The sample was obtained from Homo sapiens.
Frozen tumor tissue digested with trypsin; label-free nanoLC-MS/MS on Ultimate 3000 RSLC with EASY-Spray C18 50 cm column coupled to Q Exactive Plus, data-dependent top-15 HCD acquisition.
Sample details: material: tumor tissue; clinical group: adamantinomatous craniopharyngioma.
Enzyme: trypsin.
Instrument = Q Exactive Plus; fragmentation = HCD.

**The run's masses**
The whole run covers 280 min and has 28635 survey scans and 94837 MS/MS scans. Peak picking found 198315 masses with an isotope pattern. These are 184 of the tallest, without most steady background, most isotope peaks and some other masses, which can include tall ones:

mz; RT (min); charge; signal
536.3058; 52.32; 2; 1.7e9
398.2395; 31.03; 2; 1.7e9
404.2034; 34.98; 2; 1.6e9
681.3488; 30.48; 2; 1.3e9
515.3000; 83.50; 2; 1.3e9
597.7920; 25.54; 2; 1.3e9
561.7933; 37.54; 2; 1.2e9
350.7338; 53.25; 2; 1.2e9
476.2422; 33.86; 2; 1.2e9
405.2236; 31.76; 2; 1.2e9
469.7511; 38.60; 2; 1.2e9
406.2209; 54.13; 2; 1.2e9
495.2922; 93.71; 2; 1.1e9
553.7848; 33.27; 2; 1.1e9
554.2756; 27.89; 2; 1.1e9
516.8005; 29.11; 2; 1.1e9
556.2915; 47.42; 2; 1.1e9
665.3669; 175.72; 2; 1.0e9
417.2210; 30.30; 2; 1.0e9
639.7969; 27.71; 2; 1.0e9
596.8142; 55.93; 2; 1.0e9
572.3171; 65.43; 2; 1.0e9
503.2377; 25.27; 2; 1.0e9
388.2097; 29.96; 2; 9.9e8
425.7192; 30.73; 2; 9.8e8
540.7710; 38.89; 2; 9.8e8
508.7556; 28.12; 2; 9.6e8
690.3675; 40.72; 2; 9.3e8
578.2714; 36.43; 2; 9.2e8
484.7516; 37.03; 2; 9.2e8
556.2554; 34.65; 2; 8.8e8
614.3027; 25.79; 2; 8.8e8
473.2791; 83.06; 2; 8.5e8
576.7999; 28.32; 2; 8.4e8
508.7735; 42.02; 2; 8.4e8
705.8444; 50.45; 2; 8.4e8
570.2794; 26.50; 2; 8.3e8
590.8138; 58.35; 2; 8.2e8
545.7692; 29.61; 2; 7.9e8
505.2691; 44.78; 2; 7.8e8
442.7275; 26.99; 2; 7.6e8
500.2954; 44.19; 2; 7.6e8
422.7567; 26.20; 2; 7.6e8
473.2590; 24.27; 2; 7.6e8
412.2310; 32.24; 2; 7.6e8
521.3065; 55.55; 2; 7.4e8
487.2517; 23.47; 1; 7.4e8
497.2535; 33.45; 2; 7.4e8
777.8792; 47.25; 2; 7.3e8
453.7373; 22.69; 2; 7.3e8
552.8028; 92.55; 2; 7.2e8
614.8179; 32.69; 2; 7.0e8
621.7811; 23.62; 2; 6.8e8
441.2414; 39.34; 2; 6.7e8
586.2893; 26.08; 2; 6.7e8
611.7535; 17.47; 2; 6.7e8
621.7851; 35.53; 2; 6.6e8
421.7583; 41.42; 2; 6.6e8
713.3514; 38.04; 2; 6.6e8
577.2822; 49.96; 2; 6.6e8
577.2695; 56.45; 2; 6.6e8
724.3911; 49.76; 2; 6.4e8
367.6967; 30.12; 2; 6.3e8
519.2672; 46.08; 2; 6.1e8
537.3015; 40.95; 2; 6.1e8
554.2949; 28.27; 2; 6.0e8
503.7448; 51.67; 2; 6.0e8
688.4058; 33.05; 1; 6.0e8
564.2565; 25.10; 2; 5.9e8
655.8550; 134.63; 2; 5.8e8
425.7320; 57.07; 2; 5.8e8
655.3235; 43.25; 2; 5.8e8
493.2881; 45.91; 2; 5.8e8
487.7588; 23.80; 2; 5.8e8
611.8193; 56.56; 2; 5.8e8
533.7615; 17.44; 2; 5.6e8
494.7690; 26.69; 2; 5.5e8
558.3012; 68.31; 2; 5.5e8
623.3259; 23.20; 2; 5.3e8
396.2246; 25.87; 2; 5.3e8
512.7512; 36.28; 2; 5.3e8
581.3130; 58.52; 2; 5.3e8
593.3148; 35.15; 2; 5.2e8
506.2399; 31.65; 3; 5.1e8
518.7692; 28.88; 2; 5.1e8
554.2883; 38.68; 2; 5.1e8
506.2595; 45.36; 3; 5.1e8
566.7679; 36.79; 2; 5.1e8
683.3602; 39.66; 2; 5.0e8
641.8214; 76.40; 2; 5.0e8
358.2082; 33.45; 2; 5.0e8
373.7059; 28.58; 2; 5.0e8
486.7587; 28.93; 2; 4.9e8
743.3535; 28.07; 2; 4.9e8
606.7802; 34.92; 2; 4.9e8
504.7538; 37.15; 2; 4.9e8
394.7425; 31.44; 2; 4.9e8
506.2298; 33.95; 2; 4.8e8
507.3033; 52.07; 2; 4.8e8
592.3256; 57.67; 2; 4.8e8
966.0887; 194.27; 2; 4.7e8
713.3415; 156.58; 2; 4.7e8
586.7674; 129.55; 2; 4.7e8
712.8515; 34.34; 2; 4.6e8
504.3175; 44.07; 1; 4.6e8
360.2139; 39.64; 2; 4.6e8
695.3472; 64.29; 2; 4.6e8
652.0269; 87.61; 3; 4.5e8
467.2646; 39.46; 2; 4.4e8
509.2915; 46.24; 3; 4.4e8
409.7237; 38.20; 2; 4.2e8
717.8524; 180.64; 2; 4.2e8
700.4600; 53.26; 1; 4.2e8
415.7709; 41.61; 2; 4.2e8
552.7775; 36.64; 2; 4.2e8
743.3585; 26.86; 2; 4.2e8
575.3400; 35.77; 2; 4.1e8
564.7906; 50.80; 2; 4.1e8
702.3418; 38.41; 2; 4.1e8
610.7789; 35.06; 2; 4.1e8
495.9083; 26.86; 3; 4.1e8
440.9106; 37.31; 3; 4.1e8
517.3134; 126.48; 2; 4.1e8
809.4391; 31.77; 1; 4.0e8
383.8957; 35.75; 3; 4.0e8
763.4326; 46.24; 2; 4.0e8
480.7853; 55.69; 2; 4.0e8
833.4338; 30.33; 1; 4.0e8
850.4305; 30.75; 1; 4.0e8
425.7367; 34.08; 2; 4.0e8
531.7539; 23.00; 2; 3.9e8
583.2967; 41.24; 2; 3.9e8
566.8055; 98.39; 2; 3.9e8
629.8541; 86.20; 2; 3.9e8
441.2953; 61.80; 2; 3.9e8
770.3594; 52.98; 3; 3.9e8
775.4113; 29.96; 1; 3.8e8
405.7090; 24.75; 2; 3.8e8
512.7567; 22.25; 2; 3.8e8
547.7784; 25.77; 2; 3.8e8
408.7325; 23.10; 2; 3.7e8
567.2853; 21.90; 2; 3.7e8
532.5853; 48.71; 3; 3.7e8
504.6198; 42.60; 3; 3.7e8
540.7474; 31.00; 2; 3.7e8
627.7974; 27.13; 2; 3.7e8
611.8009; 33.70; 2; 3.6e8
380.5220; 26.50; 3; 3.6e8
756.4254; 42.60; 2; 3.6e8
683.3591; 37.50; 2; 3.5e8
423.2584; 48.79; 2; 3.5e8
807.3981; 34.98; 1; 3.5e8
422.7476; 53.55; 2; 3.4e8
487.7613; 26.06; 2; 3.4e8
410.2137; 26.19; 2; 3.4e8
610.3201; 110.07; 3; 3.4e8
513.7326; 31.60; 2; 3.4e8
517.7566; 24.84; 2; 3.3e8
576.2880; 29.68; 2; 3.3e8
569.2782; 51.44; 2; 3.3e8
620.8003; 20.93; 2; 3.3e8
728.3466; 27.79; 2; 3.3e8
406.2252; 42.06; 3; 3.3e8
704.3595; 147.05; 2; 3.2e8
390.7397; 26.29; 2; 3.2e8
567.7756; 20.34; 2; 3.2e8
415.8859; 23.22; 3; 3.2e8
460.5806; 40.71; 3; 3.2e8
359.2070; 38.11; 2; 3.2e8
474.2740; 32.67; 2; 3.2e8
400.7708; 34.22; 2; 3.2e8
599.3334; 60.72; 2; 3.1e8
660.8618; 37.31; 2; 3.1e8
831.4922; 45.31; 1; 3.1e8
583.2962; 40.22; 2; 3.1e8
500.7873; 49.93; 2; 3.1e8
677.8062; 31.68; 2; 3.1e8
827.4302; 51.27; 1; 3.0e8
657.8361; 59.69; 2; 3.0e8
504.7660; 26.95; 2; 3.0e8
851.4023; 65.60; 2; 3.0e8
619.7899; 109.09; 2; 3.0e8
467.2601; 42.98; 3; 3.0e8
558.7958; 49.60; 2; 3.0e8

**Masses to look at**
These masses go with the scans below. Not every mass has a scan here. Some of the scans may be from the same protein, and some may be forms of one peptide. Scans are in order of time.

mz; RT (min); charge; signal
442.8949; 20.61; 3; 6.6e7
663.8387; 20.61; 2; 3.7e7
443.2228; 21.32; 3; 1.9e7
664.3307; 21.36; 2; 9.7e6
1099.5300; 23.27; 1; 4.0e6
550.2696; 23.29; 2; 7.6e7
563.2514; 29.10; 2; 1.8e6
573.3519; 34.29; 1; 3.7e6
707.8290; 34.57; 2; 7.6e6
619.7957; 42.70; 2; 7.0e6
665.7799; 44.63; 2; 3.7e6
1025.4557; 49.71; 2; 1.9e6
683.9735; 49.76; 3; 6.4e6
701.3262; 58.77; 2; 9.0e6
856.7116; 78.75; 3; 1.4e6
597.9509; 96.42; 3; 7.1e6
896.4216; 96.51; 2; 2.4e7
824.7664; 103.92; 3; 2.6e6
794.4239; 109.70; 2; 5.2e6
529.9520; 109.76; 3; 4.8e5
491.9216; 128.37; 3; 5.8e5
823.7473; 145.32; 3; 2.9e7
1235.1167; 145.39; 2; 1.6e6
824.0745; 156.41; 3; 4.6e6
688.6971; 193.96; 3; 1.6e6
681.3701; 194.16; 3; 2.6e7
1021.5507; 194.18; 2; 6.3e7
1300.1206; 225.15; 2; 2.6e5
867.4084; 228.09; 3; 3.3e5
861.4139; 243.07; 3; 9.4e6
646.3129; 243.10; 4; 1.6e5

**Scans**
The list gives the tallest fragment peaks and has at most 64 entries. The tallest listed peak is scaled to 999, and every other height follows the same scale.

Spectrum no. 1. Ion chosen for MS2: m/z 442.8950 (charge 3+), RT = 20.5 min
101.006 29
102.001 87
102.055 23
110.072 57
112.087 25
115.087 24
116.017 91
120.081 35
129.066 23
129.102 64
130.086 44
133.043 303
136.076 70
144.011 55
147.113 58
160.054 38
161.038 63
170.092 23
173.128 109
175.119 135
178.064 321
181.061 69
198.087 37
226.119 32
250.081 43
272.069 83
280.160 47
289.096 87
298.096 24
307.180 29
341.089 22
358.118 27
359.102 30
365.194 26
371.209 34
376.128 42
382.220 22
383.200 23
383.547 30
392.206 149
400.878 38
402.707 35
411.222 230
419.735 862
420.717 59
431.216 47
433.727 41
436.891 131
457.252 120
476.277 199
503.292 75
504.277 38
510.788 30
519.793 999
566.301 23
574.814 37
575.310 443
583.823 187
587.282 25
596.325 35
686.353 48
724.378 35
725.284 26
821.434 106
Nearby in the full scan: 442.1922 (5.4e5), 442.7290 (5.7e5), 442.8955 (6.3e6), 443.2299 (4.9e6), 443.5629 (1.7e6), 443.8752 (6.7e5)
Identified fragments: 175.119 (y1 +R), 457.252 (y4 +PNA), 307.180 (y5++ +R), 371.209 (y6++ +Q), 419.735 (y7++ +P), 476.277 (y8++ +L), 519.793 (y9++ +S), 583.823 (y10++ +Q), 289.096 (b2 +C(cam)Q), 376.128 (b3 +S), 596.325 (y5-NH3), 724.378 (y6-NH3), 821.434 (y7-NH3), 411.222 (y7-NH3++), 510.788 (y9-H2O++), 574.814 (y10-H2O++), 575.310 (y10-NH3++), 272.069 (b2-NH3), 358.118 (b3-H2O), 359.102 (b3-NH3), 133.043 (a1), 436.891 (precursor-H2O+++), 226.119 (int(PQ)), 382.220 (int(PQR)), 112.087 (immonium R-NH3)
Possible peptides:
1. C(cam)QSLPQRPNAR [99%]

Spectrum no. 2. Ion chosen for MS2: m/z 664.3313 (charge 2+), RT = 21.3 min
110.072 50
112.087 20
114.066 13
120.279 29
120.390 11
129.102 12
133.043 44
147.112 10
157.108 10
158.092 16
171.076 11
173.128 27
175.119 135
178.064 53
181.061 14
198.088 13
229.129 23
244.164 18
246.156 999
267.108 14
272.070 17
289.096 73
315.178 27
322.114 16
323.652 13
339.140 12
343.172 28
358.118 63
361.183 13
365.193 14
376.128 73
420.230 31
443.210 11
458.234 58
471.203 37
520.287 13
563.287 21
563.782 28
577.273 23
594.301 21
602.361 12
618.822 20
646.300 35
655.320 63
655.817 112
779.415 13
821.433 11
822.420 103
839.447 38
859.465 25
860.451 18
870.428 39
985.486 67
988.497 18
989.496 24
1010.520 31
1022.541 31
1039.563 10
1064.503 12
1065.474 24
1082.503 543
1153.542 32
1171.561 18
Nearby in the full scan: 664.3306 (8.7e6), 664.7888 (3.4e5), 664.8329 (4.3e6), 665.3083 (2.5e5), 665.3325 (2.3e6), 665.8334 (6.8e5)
Relative to scan 1, the neutral mass is about 0.98 Da heavier. Recurring here: that scan's b2, b3 and y1. Shifted by that mass, divided by the ion's charge: scan 1's y4 to 458.234, y7++ to 420.230, y9++ to 520.287.
Identified fragments: 175.119 (y1 +R), 246.156 (y2 +A), 361.183 (y3 +N(deam)), 458.234 (y4 +P), 839.447 (y7 +PQR), 420.230 (y7++), 1039.563 (y9 +SL), 520.287 (y9++), 289.096 (b2 +C(cam)Q), 376.128 (b3 +S), 870.428 (b7), 1082.503 (b9 +PN(deam)), 1153.542 (b10 +A), 577.273 (b10++), 157.108 (y1-H2O), 158.092 (y1-NH3), 229.129 (y2-NH3), 343.172 (y3-H2O), 822.420 (y7-NH3), 1022.541 (y9-NH3), 272.070 (b2-NH3), 358.118 (b3-H2O), 471.203 (b4-H2O), 1064.503 (b9-H2O), 1065.474 (b9-NH3), 133.043 (a1), 655.320 (precursor-H2O++), 655.817 (precursor-NH3++), 594.301 (int(PQRPN(deam))), 112.087 (immonium R-NH3)
Possible peptides:
1. C(cam)QSLPQRPN(deam)AR [99%]

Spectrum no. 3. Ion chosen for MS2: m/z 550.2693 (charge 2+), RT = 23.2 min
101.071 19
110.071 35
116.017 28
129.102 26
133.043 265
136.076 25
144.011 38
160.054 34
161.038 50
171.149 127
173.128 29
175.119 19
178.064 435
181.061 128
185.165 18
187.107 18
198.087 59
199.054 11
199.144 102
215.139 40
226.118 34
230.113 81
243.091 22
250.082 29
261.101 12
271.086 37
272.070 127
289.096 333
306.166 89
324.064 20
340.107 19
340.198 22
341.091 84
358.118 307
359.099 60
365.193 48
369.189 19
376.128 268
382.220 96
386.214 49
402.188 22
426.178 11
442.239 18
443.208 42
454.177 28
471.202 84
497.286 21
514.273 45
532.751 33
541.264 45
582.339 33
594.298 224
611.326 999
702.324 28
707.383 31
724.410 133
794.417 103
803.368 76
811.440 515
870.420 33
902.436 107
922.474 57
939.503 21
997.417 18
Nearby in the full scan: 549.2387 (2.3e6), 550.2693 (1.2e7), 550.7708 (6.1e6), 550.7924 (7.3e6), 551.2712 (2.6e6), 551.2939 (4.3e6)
Compared with scan 1, the neutral mass is about 227.14 Da lighter. The peaks in common include that scan's b2 and b3. Shifted by that mass, divided by the ion's charge: that scan's y4 to 230.113 (y2 here), y7++ to 306.166 (y5++ here).
Identified fragments: 230.113 (y2 +PN), 386.214 (y3 +R), 514.273 (y4 +Q), 611.326 (y5 +P), 306.166 (y5++), 724.410 (y6 +L), 811.440 (y7 +S), 939.503 (y8 +Q), 289.096 (b2 +C(cam)Q), 376.128 (b3 +S), 870.420 (b7), 369.189 (y3-NH3), 594.298 (y5-NH3), 707.383 (y6-NH3), 794.417 (y7-NH3), 922.474 (y8-NH3), 271.086 (b2-H2O), 272.070 (b2-NH3), 358.118 (b3-H2O), 359.099 (b3-NH3), 471.202 (b4-H2O), 133.043 (a1), 261.101 (a2), 541.264 (precursor-H2O++), 226.118 (int(PQ)), 382.220 (int(PQR)), 101.071 (immonium Q)
Possible peptides:
1. C(cam)QSLPQRPN [99%]

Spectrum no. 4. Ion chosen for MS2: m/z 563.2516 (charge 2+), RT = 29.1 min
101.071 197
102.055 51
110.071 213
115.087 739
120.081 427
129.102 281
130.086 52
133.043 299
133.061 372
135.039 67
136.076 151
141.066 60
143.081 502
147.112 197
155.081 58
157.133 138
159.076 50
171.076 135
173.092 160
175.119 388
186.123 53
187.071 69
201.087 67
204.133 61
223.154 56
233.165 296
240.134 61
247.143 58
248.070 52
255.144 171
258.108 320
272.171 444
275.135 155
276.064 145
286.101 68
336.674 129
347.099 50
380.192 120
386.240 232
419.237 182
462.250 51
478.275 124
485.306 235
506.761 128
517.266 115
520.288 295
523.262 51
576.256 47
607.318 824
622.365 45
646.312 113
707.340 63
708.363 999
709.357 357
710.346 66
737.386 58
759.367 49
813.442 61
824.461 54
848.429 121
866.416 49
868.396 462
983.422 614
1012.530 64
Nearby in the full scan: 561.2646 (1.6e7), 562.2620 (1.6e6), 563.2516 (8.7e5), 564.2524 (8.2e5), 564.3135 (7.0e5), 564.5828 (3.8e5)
Identified fragments: 175.119 (y1 +R), 272.171 (y2 +P), 419.237 (y3 +F), 520.288 (y4 +T), 607.318 (y5 +S), 708.363 (y6 +T), 868.396 (y7 +C(cam)), 983.422 (y8 +D), 143.081 (b2 +AA), 258.108 (b3 +D), 255.144 (y2-NH3), 115.087 (a2), 159.076 (int(AD-CO)), 187.071 (int(AD)), 248.070 (int(DC(cam)-CO)), 276.064 (int(DC(cam))), 347.099 (int(ADC(cam))), 120.081 (immonium F), 133.043 (immonium C(cam))
Possible peptides:
1. AADC(cam)TSTFPR [99%]

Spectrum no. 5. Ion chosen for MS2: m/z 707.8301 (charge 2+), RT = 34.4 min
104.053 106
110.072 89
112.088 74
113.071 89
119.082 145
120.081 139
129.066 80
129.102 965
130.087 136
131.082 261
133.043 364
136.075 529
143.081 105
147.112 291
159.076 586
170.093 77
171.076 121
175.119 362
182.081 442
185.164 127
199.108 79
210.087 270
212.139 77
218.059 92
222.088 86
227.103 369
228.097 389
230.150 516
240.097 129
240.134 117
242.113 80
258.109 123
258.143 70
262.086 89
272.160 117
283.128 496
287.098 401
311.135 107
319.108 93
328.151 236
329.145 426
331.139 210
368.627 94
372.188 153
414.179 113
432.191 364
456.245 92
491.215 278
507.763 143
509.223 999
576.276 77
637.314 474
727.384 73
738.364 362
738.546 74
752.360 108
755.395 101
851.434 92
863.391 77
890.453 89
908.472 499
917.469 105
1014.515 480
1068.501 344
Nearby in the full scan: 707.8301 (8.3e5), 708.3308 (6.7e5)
Identified fragments: 182.081 (y1 +Y), 283.128 (y2 +T), 509.223 (y4 +PE), 637.314 (y5 +K), 738.364 (y6 +T), 908.472 (y8 +GL), 1068.501 (y9 +C(cam)), 159.076 (b2 +AS), 491.215 (y4-H2O), 890.453 (y8-H2O), 576.276 (y10-H2O++), 228.097 (b3-H2O), 329.145 (b4-H2O), 131.082 (a2), 199.108 (int(PE-CO)), 212.139 (int(TK-H2O)), 218.059 (int(C(cam)G)), 227.103 (int(PE)), 230.150 (int(TK)), 262.086 (int(TC(cam))), 272.160 (int(GLT)), 319.108 (int(TC(cam)G)), 328.151 (int(PET)), 432.191 (int(TC(cam)GL)), 456.245 (int(TKPE)), 133.043 (immonium C(cam)), 136.075 (immonium Y)
Possible peptides:
1. ASSTC(cam)GLTKPETY [99%]

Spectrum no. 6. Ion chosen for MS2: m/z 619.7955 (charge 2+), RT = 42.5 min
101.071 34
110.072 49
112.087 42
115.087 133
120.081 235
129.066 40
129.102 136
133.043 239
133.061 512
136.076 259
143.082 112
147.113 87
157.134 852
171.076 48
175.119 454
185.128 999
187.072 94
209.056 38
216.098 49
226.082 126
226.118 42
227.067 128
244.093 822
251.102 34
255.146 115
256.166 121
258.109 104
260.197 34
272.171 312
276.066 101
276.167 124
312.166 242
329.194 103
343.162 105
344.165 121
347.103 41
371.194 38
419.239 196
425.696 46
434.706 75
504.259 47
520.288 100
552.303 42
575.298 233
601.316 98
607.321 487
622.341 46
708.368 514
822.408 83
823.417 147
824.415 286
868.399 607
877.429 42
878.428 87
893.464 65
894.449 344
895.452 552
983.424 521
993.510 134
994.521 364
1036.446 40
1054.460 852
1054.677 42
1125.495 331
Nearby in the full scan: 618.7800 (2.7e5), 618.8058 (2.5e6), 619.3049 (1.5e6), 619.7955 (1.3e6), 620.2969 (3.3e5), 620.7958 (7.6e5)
Against scan 4, the neutral mass is about 113.09 Da heavier. The peaks in common include scan 4's y1, y2, y3, y4, y5, y6, y7 and y8. Moved by the same mass: scan 4's b2 to 256.166 (b3 here), b3 to 371.194 (b4 here).
Identified fragments: 175.119 (y1 +R), 272.171 (y2 +P), 419.239 (y3 +F), 520.288 (y4 +T), 607.321 (y5 +S), 708.368 (y6 +T), 868.399 (y7 +C(cam)), 434.706 (y7++), 983.424 (y8 +D), 1054.460 (y9 +A), 1125.495 (y10 +A), 185.128 (b2 +LA), 256.166 (b3 +A), 371.194 (b4 +D), 255.146 (y2-NH3), 425.696 (y7-H2O++), 1036.446 (y9-H2O), 157.134 (a2), 115.087 (int(AA-CO)), 143.082 (int(AA)), 187.072 (int(AD)), 258.109 (int(AAD)), 276.066 (int(DC(cam))), 347.103 (int(ADC(cam))), 112.087 (immonium R-NH3), 120.081 (immonium F), 133.043 (immonium C(cam))
Possible peptides:
1. LAADC(cam)TSTFPR [99%]

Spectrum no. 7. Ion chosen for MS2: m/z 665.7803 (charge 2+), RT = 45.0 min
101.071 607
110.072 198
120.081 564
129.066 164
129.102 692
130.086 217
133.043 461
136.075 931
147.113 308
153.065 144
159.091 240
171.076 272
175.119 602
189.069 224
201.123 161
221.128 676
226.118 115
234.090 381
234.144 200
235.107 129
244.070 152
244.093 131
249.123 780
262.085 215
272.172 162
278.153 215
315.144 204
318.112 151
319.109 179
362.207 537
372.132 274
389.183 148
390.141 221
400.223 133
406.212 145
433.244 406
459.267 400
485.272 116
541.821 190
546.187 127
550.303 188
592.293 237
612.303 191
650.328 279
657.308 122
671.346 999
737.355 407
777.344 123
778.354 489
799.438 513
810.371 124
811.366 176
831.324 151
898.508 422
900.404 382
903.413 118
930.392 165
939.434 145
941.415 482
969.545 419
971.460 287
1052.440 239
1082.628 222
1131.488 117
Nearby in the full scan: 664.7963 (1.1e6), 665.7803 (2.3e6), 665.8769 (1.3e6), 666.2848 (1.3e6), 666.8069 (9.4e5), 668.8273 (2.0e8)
Identified fragments: 147.113 (y1 +K), 278.153 (y2 +M), 406.212 (y3 +Q), 592.293 (y4 +W), 778.354 (y6 +GE), 941.415 (y7 +Y), 262.085 (b2 +C(cam)T), 390.141 (b3 +Q), 129.102 (y1-H2O), 130.086 (y1-NH3), 389.183 (y3-NH3), 1052.440 (y8-NH3), 372.132 (b3-H2O), 133.043 (a1), 234.090 (a2), 101.071 (immonium Q), 136.075 (immonium Y), 159.091 (immonium W)
Possible peptides:
1. C(cam)TQYGEWQMK [99%]

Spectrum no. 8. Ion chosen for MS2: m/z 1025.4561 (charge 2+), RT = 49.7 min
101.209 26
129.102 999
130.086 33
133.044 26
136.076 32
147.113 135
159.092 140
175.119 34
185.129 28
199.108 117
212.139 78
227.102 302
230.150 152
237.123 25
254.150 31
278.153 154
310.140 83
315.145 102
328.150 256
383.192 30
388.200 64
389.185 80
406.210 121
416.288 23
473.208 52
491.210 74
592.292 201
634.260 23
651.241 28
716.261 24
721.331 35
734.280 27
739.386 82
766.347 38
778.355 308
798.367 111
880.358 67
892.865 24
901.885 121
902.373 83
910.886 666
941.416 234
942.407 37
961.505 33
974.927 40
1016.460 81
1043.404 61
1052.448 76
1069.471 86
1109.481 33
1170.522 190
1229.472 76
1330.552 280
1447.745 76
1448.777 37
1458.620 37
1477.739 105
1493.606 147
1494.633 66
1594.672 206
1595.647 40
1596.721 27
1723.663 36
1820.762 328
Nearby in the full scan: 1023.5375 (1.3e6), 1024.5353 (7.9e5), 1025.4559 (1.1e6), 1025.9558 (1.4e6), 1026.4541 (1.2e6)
Compared with scan 7, this peptide measures about 719.35 Da heavier. Shared peaks include scan 7's y1, y2, y3, y4, y6 and y7. Moved by the same mass: that scan's b3 to 1109.481 (b9 here).
Identified fragments: 147.113 (y1 +K), 278.153 (y2 +M), 406.210 (y3 +Q), 592.292 (y4 +W), 721.331 (y5 +E), 778.355 (y6 +G), 941.416 (y7 +Y), 1069.471 (y8 +Q), 1170.522 (y9 +T), 1330.552 (y10 +C(cam)), 1493.606 (y11 +Y), 1594.672 (y12 +T), 1820.762 (y14 +PE), 910.886 (y14++), 974.927 (y15++ +K), 230.150 (b2 +TK), 1109.481 (b9), 1458.620 (b12 +YGE), 129.102 (y1-H2O), 130.086 (y1-NH3), 388.200 (y3-H2O), 389.185 (y3-NH3), 1052.448 (y8-NH3), 901.885 (y14-H2O++), 902.373 (y14-NH3++), 212.139 (b2-H2O), 1016.460 (precursor-H2O++), 199.108 (int(PE-CO)), 227.102 (int(PE)), 310.140 (int(PET-H2O)), 315.145 (int(WQ)), 328.150 (int(PET)), 491.210 (int(PETY)), 651.241 (int(PETYC(cam))), 133.044 (immonium C(cam)), 136.076 (immonium Y), 159.092 (immonium W)
Possible peptides:
1. TKPETYC(cam)TQYGEWQMK [99%]

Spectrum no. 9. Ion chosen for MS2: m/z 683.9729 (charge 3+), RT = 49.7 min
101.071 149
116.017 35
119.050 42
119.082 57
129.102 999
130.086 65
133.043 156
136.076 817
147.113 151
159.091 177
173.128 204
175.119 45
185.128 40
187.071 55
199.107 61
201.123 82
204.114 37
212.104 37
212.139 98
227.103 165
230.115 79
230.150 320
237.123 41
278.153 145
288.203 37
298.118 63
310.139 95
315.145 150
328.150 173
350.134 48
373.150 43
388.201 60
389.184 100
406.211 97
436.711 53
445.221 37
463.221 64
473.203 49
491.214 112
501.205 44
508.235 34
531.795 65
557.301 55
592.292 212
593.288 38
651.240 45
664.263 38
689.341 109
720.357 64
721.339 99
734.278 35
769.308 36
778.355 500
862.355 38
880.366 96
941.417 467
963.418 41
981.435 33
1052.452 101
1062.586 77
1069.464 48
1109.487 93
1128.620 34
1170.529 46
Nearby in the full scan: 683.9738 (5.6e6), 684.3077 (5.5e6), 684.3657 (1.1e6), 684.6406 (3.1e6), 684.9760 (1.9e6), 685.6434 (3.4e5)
The same neutral mass as scan 8, in a different charge state and at about the same time. Recurring here: scan 8's y2, y3, y4, y5, y6, y7, y8 and y9.
Identified fragments: 147.113 (y1 +K), 278.153 (y2 +M), 406.211 (y3 +Q), 592.292 (y4 +W), 721.339 (y5 +E), 778.355 (y6 +G), 941.417 (y7 +Y), 1069.464 (y8 +Q), 1170.529 (y9 +T), 862.355 (y13++), 230.150 (b2 +TK), 557.301 (b5 +PET), 720.357 (b6 +Y), 981.435 (b8 +C(cam)T), 491.214 (b8++), 1109.487 (b9 +Q), 129.102 (y1-H2O), 130.086 (y1-NH3), 388.201 (y3-H2O), 389.184 (y3-NH3), 1052.452 (y8-NH3), 212.139 (b2-H2O), 963.418 (b8-H2O), 187.071 (int(GE)), 199.107 (int(PE-CO)), 212.104 (int(TQ-H2O)), 227.103 (int(PE)), 230.115 (int(TQ)), 310.139 (int(PET-H2O)), 315.145 (int(WQ)), 328.150 (int(PET)), 350.134 (int(YGE)), 373.150 (int(GEW)), 651.240 (int(PETYC(cam))), 101.071 (immonium Q), 133.043 (immonium C(cam)), 136.076 (immonium Y), 159.091 (immonium W)
Possible peptides:
1. TKPETYC(cam)TQYGEWQMK [99%]

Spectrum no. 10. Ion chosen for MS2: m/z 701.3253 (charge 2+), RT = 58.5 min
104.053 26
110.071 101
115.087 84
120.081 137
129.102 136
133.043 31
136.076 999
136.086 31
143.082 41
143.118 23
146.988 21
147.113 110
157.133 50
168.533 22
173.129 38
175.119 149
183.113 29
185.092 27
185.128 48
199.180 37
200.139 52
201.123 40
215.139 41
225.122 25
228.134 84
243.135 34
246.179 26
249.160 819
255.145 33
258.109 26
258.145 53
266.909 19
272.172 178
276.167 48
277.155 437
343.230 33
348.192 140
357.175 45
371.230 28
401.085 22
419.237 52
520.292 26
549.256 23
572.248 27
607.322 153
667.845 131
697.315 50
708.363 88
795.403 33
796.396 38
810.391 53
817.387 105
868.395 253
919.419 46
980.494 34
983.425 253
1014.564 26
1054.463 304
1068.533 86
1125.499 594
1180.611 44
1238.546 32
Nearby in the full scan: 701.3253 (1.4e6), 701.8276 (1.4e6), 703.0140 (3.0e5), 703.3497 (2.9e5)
Relative to scan 6, the neutral mass is about 163.06 Da heavier. The peaks in common include that scan's y1, y2, y4, y5, y6, y7, y9 and y10. Shifted by that mass: scan 6's b2 to 348.192 (b3 here).
Identified fragments: 175.119 (y1 +R), 272.172 (y2 +P), 520.292 (y4 +TF), 607.322 (y5 +S), 708.363 (y6 +T), 868.395 (y7 +C(cam)), 1054.463 (y9 +AD), 1125.499 (y10 +A), 277.155 (b2 +YL), 348.192 (b3 +A), 419.237 (b4 +A), 983.425 (b9), 255.145 (y2-NH3), 249.160 (a2), 115.087 (int(AA-CO)), 143.082 (int(AA)), 157.133 (int(LA-CO)), 185.128 (int(LA)), 258.109 (int(AAD)), 120.081 (immonium F), 133.043 (immonium C(cam)), 136.076 (immonium Y)
Possible peptides:
1. YLAADC(cam)TSTFPR [99%]

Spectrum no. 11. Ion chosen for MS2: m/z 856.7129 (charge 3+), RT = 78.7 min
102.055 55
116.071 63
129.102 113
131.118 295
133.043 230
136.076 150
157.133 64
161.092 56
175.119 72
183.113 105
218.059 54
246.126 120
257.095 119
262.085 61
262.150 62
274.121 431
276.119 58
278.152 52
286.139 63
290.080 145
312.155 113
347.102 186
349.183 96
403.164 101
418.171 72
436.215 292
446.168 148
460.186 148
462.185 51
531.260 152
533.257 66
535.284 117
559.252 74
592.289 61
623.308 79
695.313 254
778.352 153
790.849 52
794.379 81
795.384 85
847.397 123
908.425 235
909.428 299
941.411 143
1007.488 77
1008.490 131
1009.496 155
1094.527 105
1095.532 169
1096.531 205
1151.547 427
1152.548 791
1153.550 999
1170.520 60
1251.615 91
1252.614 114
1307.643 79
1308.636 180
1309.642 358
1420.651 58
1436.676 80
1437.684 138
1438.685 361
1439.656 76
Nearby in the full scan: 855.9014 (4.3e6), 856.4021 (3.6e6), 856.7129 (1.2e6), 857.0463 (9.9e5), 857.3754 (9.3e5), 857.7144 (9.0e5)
Compared with scan 8, the neutral mass is about 518.22 Da heavier. The peaks in common include that scan's y2, y4, y6, y7 and y9.
Identified fragments: 278.152 (y2 +MK), 592.289 (y4 +WQ), 778.352 (y6 +GE), 941.411 (y7 +Y), 1170.520 (y9 +TQ), 129.102 (y1-H2O), 161.092 (a2), 102.055 (immonium E), 133.043 (immonium C(cam)), 136.076 (immonium Y)
Possible peptides:
1. STC(cam)GLTKPETYC(cam)TQYGEWQMK [80%]

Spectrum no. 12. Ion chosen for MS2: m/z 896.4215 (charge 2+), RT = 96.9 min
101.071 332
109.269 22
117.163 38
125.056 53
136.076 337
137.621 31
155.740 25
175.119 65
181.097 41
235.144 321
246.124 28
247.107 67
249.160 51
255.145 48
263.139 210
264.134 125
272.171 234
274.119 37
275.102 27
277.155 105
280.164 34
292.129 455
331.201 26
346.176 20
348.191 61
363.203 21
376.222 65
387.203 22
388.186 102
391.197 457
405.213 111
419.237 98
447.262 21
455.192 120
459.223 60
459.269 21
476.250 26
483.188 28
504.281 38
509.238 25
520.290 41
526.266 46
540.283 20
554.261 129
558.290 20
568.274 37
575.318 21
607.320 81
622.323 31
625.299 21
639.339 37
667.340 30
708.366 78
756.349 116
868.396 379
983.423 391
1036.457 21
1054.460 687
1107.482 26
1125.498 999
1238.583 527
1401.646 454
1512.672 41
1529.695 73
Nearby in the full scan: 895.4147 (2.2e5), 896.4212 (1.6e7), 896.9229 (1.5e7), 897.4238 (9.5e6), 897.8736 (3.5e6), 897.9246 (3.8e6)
Compared with scan 10, the neutral mass is about 390.19 Da heavier. Recurring here: scan 10's y1, y2, y4, y5, y6, y7, y9 and y10. Shifted by that mass: scan 10's b2 to 667.340 (b5 here).
Identified fragments: 175.119 (y1 +R), 272.171 (y2 +P), 419.237 (y3 +F), 520.290 (y4 +T), 607.320 (y5 +S), 708.366 (y6 +T), 868.396 (y7 +C(cam)), 983.423 (y8 +D), 1054.460 (y9 +A), 1125.498 (y10 +A), 1238.583 (y11 +L), 1401.646 (y12 +Y), 1529.695 (y13 +Q), 263.139 (b2 +VY), 391.197 (b3 +Q), 554.261 (b4 +Y), 667.340 (b5 +L), 255.145 (y2-NH3), 1036.457 (y9-H2O), 1107.482 (y10-H2O), 1512.672 (y13-NH3), 756.349 (y13-H2O++), 235.144 (a2), 363.203 (a3), 526.266 (a4), 249.160 (int(YL-CO)), 264.134 (int(YQ-CO)), 277.155 (int(YL)), 292.129 (int(YQ)), 346.176 (int(TFP)), 348.191 (int(YLA)), 405.213 (int(QYL)), 455.192 (int(YQY)), 476.250 (int(QYLA)), 568.274 (int(YQYL)), 101.071 (immonium Q), 136.076 (immonium Y)
Possible peptides:
1. VYQYLAADC(cam)TSTFPR [99%]

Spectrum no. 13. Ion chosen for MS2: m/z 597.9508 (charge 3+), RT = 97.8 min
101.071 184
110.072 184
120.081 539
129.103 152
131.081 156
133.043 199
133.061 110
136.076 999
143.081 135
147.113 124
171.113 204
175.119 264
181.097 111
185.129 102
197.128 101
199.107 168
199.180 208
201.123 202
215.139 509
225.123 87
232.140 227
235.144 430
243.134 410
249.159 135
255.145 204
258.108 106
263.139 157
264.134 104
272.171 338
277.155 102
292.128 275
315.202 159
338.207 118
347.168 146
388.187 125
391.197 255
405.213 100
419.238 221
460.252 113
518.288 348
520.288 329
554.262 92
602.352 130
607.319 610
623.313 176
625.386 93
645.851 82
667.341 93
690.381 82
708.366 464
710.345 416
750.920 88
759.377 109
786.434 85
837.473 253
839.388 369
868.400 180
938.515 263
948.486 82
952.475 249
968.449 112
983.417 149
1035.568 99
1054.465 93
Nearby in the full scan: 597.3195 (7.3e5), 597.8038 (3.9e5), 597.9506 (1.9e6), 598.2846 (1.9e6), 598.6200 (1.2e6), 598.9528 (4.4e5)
Same neutral mass as scan 12, at another charge. Recurring here: that scan's y2, y3, y4, y5, y6, y7, y8 and y9.
Identified fragments: 175.119 (y1 +R), 272.171 (y2 +P), 419.238 (y3 +F), 520.288 (y4 +T), 607.319 (y5 +S), 708.366 (y6 +T), 868.400 (y7 +C(cam)), 983.417 (y8 +D), 1054.465 (y9 +A), 263.139 (b2 +VY), 391.197 (b3 +Q), 554.262 (b4 +Y), 667.341 (b5 +L), 255.145 (y2-NH3), 235.144 (a2), 143.081 (int(AA)), 185.129 (int(LA)), 249.159 (int(YL-CO)), 258.108 (int(AAD)), 264.134 (int(YQ-CO)), 277.155 (int(YL)), 292.128 (int(YQ)), 405.213 (int(QYL)), 101.071 (immonium Q), 120.081 (immonium F), 133.043 (immonium C(cam)), 136.076 (immonium Y)
Possible peptides:
1. VYQYLAADC(cam)TSTFPR [99%]

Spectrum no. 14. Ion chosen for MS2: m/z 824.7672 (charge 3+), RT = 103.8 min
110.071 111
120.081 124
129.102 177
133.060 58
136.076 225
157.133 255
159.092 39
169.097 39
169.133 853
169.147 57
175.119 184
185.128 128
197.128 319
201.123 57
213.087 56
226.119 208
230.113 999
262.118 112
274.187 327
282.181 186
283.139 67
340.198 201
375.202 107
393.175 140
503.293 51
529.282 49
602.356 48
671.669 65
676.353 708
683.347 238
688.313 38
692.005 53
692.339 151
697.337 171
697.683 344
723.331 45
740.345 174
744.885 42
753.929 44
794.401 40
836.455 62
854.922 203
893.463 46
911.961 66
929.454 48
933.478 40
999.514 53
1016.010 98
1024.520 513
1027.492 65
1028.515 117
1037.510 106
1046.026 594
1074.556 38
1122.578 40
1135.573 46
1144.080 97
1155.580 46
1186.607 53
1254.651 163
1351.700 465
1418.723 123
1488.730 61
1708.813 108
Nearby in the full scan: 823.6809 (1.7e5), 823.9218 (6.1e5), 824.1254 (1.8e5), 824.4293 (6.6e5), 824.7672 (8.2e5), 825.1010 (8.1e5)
Identified fragments: 175.119 (y1 +R), 503.293 (y4 +SQL), 602.356 (y5 +V), 836.455 (y7 +YA), 999.514 (y8 +Y), 1254.651 (y11 +PSA), 1351.700 (y12 +P), 676.353 (y12++), 744.885 (y13++ +H), 854.922 (y15++ +GY), 1046.026 (y18++ +PQ(deam)R), 1144.080 (y20++ +PV), 185.128 (b2 +LA), 282.181 (b3 +P), 1028.515 (b19++), 1037.510 (y18-NH3++), 1135.573 (y20-NH3++), 157.133 (a2), 740.345 (int(PQ(deam)RGYH)), 110.071 (immonium H), 136.076 (immonium Y)
Possible peptides:
1. LAPVPQ(deam)RGYHPPSAYYAVSQLR via the M+1 peak [90%]

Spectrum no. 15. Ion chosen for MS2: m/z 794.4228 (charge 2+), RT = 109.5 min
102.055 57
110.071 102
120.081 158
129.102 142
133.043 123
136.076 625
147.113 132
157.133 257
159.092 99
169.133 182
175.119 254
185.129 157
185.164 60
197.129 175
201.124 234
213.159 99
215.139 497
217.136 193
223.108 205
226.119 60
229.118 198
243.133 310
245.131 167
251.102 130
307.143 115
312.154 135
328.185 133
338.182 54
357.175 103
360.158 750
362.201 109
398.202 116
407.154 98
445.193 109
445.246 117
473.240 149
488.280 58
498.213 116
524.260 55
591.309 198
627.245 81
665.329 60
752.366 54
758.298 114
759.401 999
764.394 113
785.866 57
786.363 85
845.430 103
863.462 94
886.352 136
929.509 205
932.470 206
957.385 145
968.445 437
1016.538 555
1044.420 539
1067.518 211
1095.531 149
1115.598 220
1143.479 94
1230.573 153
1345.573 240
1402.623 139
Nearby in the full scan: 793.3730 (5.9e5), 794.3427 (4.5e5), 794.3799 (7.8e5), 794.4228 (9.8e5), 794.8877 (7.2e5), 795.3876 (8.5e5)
Identified fragments: 147.113 (y1 +K), 362.201 (y3 +SQ), 591.309 (y5 +TQ), 759.401 (y7 +PA), 929.509 (y9 +GI), 1016.538 (y10 +S), 1115.598 (y11 +V), 245.131 (b2 +LM), 360.158 (b3 +D), 473.240 (b4 +L), 129.102 (y1-H2O), 217.136 (a2), 445.246 (a4), 328.185 (int(DLV)), 398.202 (int(PATQ))
Possible peptides:
1. LMDLVSGIPATQSQK [99%]

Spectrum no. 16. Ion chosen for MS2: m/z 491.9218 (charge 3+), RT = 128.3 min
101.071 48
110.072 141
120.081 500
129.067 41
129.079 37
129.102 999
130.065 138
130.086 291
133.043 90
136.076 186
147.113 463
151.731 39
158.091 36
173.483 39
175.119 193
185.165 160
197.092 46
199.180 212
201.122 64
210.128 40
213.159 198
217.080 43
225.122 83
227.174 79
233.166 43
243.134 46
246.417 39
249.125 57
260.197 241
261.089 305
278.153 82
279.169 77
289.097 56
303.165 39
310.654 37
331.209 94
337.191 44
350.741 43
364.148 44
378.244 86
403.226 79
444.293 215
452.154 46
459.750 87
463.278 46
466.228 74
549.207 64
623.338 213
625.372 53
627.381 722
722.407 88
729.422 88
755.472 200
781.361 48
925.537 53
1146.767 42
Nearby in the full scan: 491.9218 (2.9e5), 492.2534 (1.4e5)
Identified fragments: 175.119 (y1 +R), 331.209 (y3 +VG), 444.293 (y4 +L), 729.422 (y7 +GDL), 925.537 (y9 +PV), 463.278 (y9++), 129.067 (b2 +GA), 289.097 (b3 +C(cam)), 452.154 (b4 +Y), 549.207 (b5 +P), 158.091 (y1-NH3), 101.071 (a2), 133.043 (immonium C(cam)), 136.076 (immonium Y)
Possible peptides:
1. GAC(cam)YPPVGDLLVGR [99%]

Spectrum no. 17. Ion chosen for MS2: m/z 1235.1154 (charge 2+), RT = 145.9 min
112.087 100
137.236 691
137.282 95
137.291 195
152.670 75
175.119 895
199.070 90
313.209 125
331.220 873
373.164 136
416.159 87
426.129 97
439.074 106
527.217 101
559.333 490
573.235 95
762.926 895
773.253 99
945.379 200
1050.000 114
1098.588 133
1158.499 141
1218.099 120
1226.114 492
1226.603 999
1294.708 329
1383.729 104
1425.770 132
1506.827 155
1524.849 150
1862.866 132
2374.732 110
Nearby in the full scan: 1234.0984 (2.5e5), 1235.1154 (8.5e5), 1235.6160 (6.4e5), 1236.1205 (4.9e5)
Identified fragments: 175.119 (y1 +R), 331.220 (y2 +R), 559.333 (y4 +LD), 1425.770 (y12), 1524.849 (y13 +V), 762.926 (y13++), 373.164 (b2 +WW), 945.379 (b7), 1158.499 (b9 +VN), 313.209 (y2-H2O), 1098.588 (y9-NH3), 1294.708 (y11-NH3), 1506.827 (y13-H2O), 1226.114 (precursor-H2O++), 1226.603 (precursor-NH3++), 112.087 (immonium R-NH3)
Possible peptides:
1. WWQSQNDVNPVSLQLDLDRR [90%]

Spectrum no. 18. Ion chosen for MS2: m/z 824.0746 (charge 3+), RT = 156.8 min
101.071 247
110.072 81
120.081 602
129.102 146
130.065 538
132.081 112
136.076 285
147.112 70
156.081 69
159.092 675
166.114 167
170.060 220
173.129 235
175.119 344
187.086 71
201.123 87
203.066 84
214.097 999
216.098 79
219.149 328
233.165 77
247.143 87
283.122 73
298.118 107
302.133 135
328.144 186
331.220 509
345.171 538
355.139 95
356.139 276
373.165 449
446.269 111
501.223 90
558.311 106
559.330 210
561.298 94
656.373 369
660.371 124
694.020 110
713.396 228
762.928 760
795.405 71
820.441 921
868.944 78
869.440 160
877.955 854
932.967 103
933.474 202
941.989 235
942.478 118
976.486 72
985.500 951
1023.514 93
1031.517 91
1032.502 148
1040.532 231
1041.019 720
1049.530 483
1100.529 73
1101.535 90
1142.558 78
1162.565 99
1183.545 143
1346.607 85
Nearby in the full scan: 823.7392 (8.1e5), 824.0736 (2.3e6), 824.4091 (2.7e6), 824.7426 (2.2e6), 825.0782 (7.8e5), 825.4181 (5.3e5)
Compared with scan 17, the neutral mass is about 0.99 Da heavier. Recurring here: scan 17's b2, y1, y2, y4 and y13++.
Identified fragments: 175.119 (y1 +R), 331.220 (y2 +R), 166.114 (y2++), 559.330 (y4 +LD), 558.311 (y9++), 656.373 (y11++ +PV), 713.396 (y12++ +N), 762.928 (y13++ +V), 820.441 (y14++ +D), 877.955 (y15++ +N(deam)), 941.989 (y16++ +Q), 985.500 (y17++ +S), 1049.530 (y18++ +Q), 373.165 (b2 +WW), 501.223 (b3 +Q), 868.944 (y15-H2O++), 869.440 (y15-NH3++), 933.474 (y16-NH3++), 976.486 (y17-H2O++), 1040.532 (y18-H2O++), 1041.019 (y18-NH3++), 345.171 (a2), 173.129 (int(SL-CO)), 201.123 (int(SL)), 216.098 (int(QS)), 101.071 (immonium Q), 159.092 (immonium W)
Possible peptides:
1. WWQSQN(deam)DVNPVSLQLDLDRR [99%]

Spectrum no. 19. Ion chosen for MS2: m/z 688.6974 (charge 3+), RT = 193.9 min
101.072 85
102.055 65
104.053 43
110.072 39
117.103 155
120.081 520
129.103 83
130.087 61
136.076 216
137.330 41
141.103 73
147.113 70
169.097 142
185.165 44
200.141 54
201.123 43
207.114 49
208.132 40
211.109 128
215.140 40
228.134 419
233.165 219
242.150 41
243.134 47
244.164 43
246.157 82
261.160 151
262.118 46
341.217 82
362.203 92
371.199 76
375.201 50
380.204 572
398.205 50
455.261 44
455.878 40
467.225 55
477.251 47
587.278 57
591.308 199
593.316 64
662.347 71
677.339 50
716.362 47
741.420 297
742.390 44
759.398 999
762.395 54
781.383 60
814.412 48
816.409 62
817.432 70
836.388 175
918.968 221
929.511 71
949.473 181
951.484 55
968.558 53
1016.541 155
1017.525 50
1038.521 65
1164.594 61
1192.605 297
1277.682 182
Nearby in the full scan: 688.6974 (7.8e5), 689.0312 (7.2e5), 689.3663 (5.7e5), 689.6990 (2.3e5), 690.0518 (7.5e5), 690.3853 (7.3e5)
Compared with scan 15, this peptide measures about 476.24 Da heavier. Shared peaks include that scan's y1, y3, y5, y7, y9 and y10. Shifted by that mass: that scan's b3 to 836.388 (b7 here), b4 to 949.473 (b8 here).
Identified fragments: 147.113 (y1 +K), 362.203 (y3 +SQ), 591.308 (y5 +TQ), 662.347 (y6 +A), 759.398 (y7 +P), 380.204 (y7++), 929.511 (y9 +GI), 1016.541 (y10 +S), 918.968 (y17++), 228.134 (b2 +VQ), 341.217 (b3 +L), 455.261 (b4 +N), 836.388 (b7 +LMD(na)), 949.473 (b8 +L), 1192.605 (b11 +VSG), 129.103 (y1-H2O), 130.087 (y1-NH3), 371.199 (y7-H2O++), 211.109 (b2-NH3), 200.141 (a2), 141.103 (int(PA-CO)), 169.097 (int(PA)), 242.150 (int(QL)), 398.205 (int(PATQ)), 101.072 (immonium Q), 104.053 (immonium M)
Possible peptides:
1. VQLNLMDLVSGIPATQSQK, carrying a sodium ion in place of a proton (+21.982 Da) at an undetermined site [90%]

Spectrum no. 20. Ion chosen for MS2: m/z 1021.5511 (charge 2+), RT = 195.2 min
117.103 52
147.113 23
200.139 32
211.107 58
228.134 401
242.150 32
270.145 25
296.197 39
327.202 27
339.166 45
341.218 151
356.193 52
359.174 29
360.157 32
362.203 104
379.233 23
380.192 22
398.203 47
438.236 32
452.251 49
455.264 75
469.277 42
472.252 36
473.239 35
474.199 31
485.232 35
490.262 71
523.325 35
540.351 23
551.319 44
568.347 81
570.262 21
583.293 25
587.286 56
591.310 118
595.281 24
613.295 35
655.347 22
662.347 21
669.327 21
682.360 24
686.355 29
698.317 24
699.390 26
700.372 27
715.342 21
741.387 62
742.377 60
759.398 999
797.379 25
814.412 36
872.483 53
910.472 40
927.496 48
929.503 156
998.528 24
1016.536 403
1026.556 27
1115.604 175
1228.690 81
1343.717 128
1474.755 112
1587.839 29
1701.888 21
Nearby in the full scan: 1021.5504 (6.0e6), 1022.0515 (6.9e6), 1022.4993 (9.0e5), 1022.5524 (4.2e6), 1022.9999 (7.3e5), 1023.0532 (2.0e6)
Relative to scan 19, this peptide measures about 21.98 Da lighter. Shared peaks include scan 19's b4, y1, y3, y5, y6, y7, y9 and y10. Moved by the same mass: scan 19's b7 to 814.412, b8 to 927.496.
Identified fragments: 147.113 (y1 +K), 362.203 (y3 +SQ), 490.262 (y4 +Q), 591.310 (y5 +T), 662.347 (y6 +A), 759.398 (y7 +P), 872.483 (y8 +I), 929.503 (y9 +G), 1016.536 (y10 +S), 1115.604 (y11 +V), 1228.690 (y12 +L), 1343.717 (y13 +D), 1474.755 (y14 +M), 1587.839 (y15 +L), 1701.888 (y16 +N), 228.134 (b2 +VQ), 341.218 (b3 +L), 455.264 (b4 +N), 568.347 (b5 +L), 699.390 (b6 +M), 814.412 (b7 +D), 927.496 (b8 +L), 1026.556 (b9 +V), 472.252 (y4-H2O), 473.239 (y4-NH3), 741.387 (y7-H2O), 742.377 (y7-NH3), 998.528 (y10-H2O), 211.107 (b2-NH3), 438.236 (b4-NH3), 551.319 (b5-NH3), 682.360 (b6-NH3), 797.379 (b7-NH3), 910.472 (b8-NH3), 200.139 (a2), 540.351 (a5), 242.150 (int(QL)), 270.145 (int(PAT)), 356.193 (int(QLN)), 359.174 (int(NLM)), 360.157 (int(LMD)), 398.203 (int(PATQ)), 469.277 (int(QLNL)), 474.199 (int(NLMD)), 485.232 (int(PATQS)), 613.295 (int(PATQSQ))
Possible peptides:
1. VQLNLMDLVSGIPATQSQK [99%]

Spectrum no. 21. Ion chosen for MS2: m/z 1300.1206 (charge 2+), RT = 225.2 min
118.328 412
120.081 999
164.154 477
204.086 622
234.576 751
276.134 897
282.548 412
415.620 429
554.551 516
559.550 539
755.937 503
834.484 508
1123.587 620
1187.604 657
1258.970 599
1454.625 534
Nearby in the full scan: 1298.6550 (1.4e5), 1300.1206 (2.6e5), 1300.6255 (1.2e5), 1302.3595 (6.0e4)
Identified fragments: 1187.604 (y11), 276.134 (b2 +FQ), 1123.587 (y11-CH4SO), 120.081 (immonium F)
Possible peptides:
1. FQLQEVMMEFQGPM(ox)PAGMLIER via the M+1 peak [15%]
2. FQLQEVMMEFQGPMPAGM(ox)LIER via the M+1 peak [10%]

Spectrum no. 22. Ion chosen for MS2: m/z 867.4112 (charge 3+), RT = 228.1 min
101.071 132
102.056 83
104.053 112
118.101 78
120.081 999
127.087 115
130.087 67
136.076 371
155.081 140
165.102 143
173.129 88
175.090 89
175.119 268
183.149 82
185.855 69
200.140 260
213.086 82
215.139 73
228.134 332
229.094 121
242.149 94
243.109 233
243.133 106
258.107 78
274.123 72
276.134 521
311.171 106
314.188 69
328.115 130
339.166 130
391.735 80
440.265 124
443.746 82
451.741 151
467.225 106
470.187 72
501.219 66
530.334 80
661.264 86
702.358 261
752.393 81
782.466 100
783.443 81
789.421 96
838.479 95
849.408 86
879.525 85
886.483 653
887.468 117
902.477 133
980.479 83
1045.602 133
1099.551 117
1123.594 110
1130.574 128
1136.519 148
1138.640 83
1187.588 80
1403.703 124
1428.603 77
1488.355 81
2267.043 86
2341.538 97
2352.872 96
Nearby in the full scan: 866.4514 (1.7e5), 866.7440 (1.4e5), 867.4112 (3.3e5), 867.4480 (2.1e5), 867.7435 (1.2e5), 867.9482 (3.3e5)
Identified fragments: 175.119 (y1 +R), 530.334 (y4 +LIE), 789.421 (y7 +AGM), 886.483 (y8 +P), 443.746 (y8++), 1130.574 (y10 +PM(ox)), 1187.588 (y11 +G), 276.134 (b2 +FQ), 1136.519 (b9), 1123.594 (y11-CH4SO), 101.071 (immonium Q), 102.056 (immonium E), 104.053 (immonium M), 120.081 (immonium F)
Possible peptides:
1. FQLQEVMMEFQGPM(ox)PAGMLIER via the M+2 peak [45%]
2. FQLQEVMMEFQGP(ox)MPAGMLIER via the M+2 peak [30%]
3. FQLQEVMMEFQGPMP(ox)AGMLIER via the M+2 peak [5%]

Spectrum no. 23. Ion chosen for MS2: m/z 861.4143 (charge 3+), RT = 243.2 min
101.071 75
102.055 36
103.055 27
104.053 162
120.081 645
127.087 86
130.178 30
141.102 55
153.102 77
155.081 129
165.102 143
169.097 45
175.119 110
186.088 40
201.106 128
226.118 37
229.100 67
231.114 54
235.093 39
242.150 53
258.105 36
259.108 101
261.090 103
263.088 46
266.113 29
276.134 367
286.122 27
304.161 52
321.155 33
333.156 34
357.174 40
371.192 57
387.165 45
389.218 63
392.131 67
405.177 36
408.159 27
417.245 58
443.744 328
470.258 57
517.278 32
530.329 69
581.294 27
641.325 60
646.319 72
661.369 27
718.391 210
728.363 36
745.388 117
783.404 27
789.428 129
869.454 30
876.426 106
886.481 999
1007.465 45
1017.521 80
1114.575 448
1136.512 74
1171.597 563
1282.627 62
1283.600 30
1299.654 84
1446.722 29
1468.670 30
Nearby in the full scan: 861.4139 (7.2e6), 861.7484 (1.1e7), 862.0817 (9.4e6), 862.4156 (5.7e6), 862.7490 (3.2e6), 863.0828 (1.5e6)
Identified fragments: 175.119 (y1 +R), 304.161 (y2 +E), 417.245 (y3 +I), 530.329 (y4 +L), 661.369 (y5 +M), 718.391 (y6 +G), 789.428 (y7 +A), 886.481 (y8 +P), 443.744 (y8++), 1017.521 (y9 +M), 1114.575 (y10 +P), 1171.597 (y11 +G), 1299.654 (y12 +Q), 1446.722 (y13 +F), 276.134 (b2 +FQ), 389.218 (b3 +L), 517.278 (b4 +Q), 646.319 (b5 +E), 745.388 (b6 +V), 876.426 (b7 +M), 1007.465 (b8 +M), 1136.512 (b9 +E), 1468.670 (b12 +FQG), 869.454 (y8-NH3), 1282.627 (y12-NH3), 641.325 (y12-H2O++), 259.108 (b2-NH3), 728.363 (b6-NH3), 127.087 (int(GP-CO)), 141.102 (int(PA-CO)), 155.081 (int(GP)), 169.097 (int(PA)), 186.088 (int(QG)), 201.106 (int(PM-CO)), 226.118 (int(PAG)), 229.100 (int(PM)), 231.114 (int(VM)), 235.093 (int(MM-CO)), 242.150 (int(QL)), 261.090 (int(ME)), 263.088 (int(MM)), 286.122 (int(GPM)), 333.156 (int(FQG)), 357.174 (int(QEV)), 371.192 (int(LQE)), 387.165 (int(EFQ-H2O)), 392.131 (int(MME)), 405.177 (int(EFQ)), 408.159 (int(MEF)), 470.258 (int(LQEV)), 101.071 (immonium Q), 102.055 (immonium E), 104.053 (immonium M), 120.081 (immonium F)
Possible peptides:
1. FQLQEVMMEFQGPMPAGMLIER [99%]

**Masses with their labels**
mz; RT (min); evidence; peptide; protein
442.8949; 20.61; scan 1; C(cam)QSLPQRPNAR; LAMB3
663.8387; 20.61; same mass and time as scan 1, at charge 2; C(cam)QSLPQRPNAR; LAMB3
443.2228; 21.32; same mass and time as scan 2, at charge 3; C(cam)QSLPQRPN(deam)AR; LAMB3
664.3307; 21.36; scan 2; C(cam)QSLPQRPN(deam)AR; LAMB3
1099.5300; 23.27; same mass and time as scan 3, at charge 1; C(cam)QSLPQRPN; LAMB3
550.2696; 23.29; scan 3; C(cam)QSLPQRPN; LAMB3
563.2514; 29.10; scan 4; AADC(cam)TSTFPR; LAMB3
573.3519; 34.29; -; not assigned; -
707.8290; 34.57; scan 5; ASSTC(cam)GLTKPETY; LAMB3
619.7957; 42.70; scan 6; LAADC(cam)TSTFPR; LAMB3
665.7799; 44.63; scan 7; C(cam)TQYGEWQMK; LAMB3
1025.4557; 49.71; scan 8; TKPETYC(cam)TQYGEWQMK; LAMB3
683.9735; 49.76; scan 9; TKPETYC(cam)TQYGEWQMK; LAMB3
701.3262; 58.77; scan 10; YLAADC(cam)TSTFPR; LAMB3
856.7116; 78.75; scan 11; STC(cam)GLTKPETYC(cam)TQYGEWQMK (uncertain); LAMB3, if the peptide is right
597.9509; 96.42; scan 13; VYQYLAADC(cam)TSTFPR; LAMB3
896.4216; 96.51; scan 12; VYQYLAADC(cam)TSTFPR; LAMB3
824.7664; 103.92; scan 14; LAPVPQ(deam)RGYHPPSAYYAVSQLR via the M+1 peak; LAMB3
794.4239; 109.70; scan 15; LMDLVSGIPATQSQK; LAMB3
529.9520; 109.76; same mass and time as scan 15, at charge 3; LMDLVSGIPATQSQK; LAMB3
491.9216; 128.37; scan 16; GAC(cam)YPPVGDLLVGR; LAMB3
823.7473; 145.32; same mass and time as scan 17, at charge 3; WWQSQNDVNPVSLQLDLDRR; LAMB3
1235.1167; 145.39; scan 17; WWQSQNDVNPVSLQLDLDRR; LAMB3
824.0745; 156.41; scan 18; WWQSQN(deam)DVNPVSLQLDLDRR; LAMB3
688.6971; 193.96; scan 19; VQLNLMDLVSGIPATQSQK and a sodium ion in place of a proton (+21.982 Da), position not fixed by the fragments; LAMB3
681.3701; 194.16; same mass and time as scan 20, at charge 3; VQLNLMDLVSGIPATQSQK; LAMB3
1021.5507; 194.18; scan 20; VQLNLMDLVSGIPATQSQK; LAMB3
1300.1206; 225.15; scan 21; FQLQEVMMEFQGPM(ox)PAGMLIER via the M+1 peak (only a guess); LAMB3, if the peptide is right
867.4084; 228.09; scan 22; FQLQEVMMEFQGPM(ox)PAGMLIER via the M+2 peak (site uncertain); LAMB3
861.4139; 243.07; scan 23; FQLQEVMMEFQGPMPAGMLIER; LAMB3
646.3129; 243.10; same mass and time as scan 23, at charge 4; FQLQEVMMEFQGPMPAGMLIER; LAMB3

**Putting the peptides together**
- Scans 1, 2, 3, 4, 5, 6, 7, 8, 9, 10, 12, 13, 14, 15, 16, 17, 18, 19, 20, 22 and 23: 15 peptides of Laminin subunit beta-3 (LAMB3, Q13751). These scans cover residues 24-37, 43-65, 94-135, 145-159, 173-183, 189-207 and 224-245 of its 1172 residues. Scans 11 and 21 may belong here too.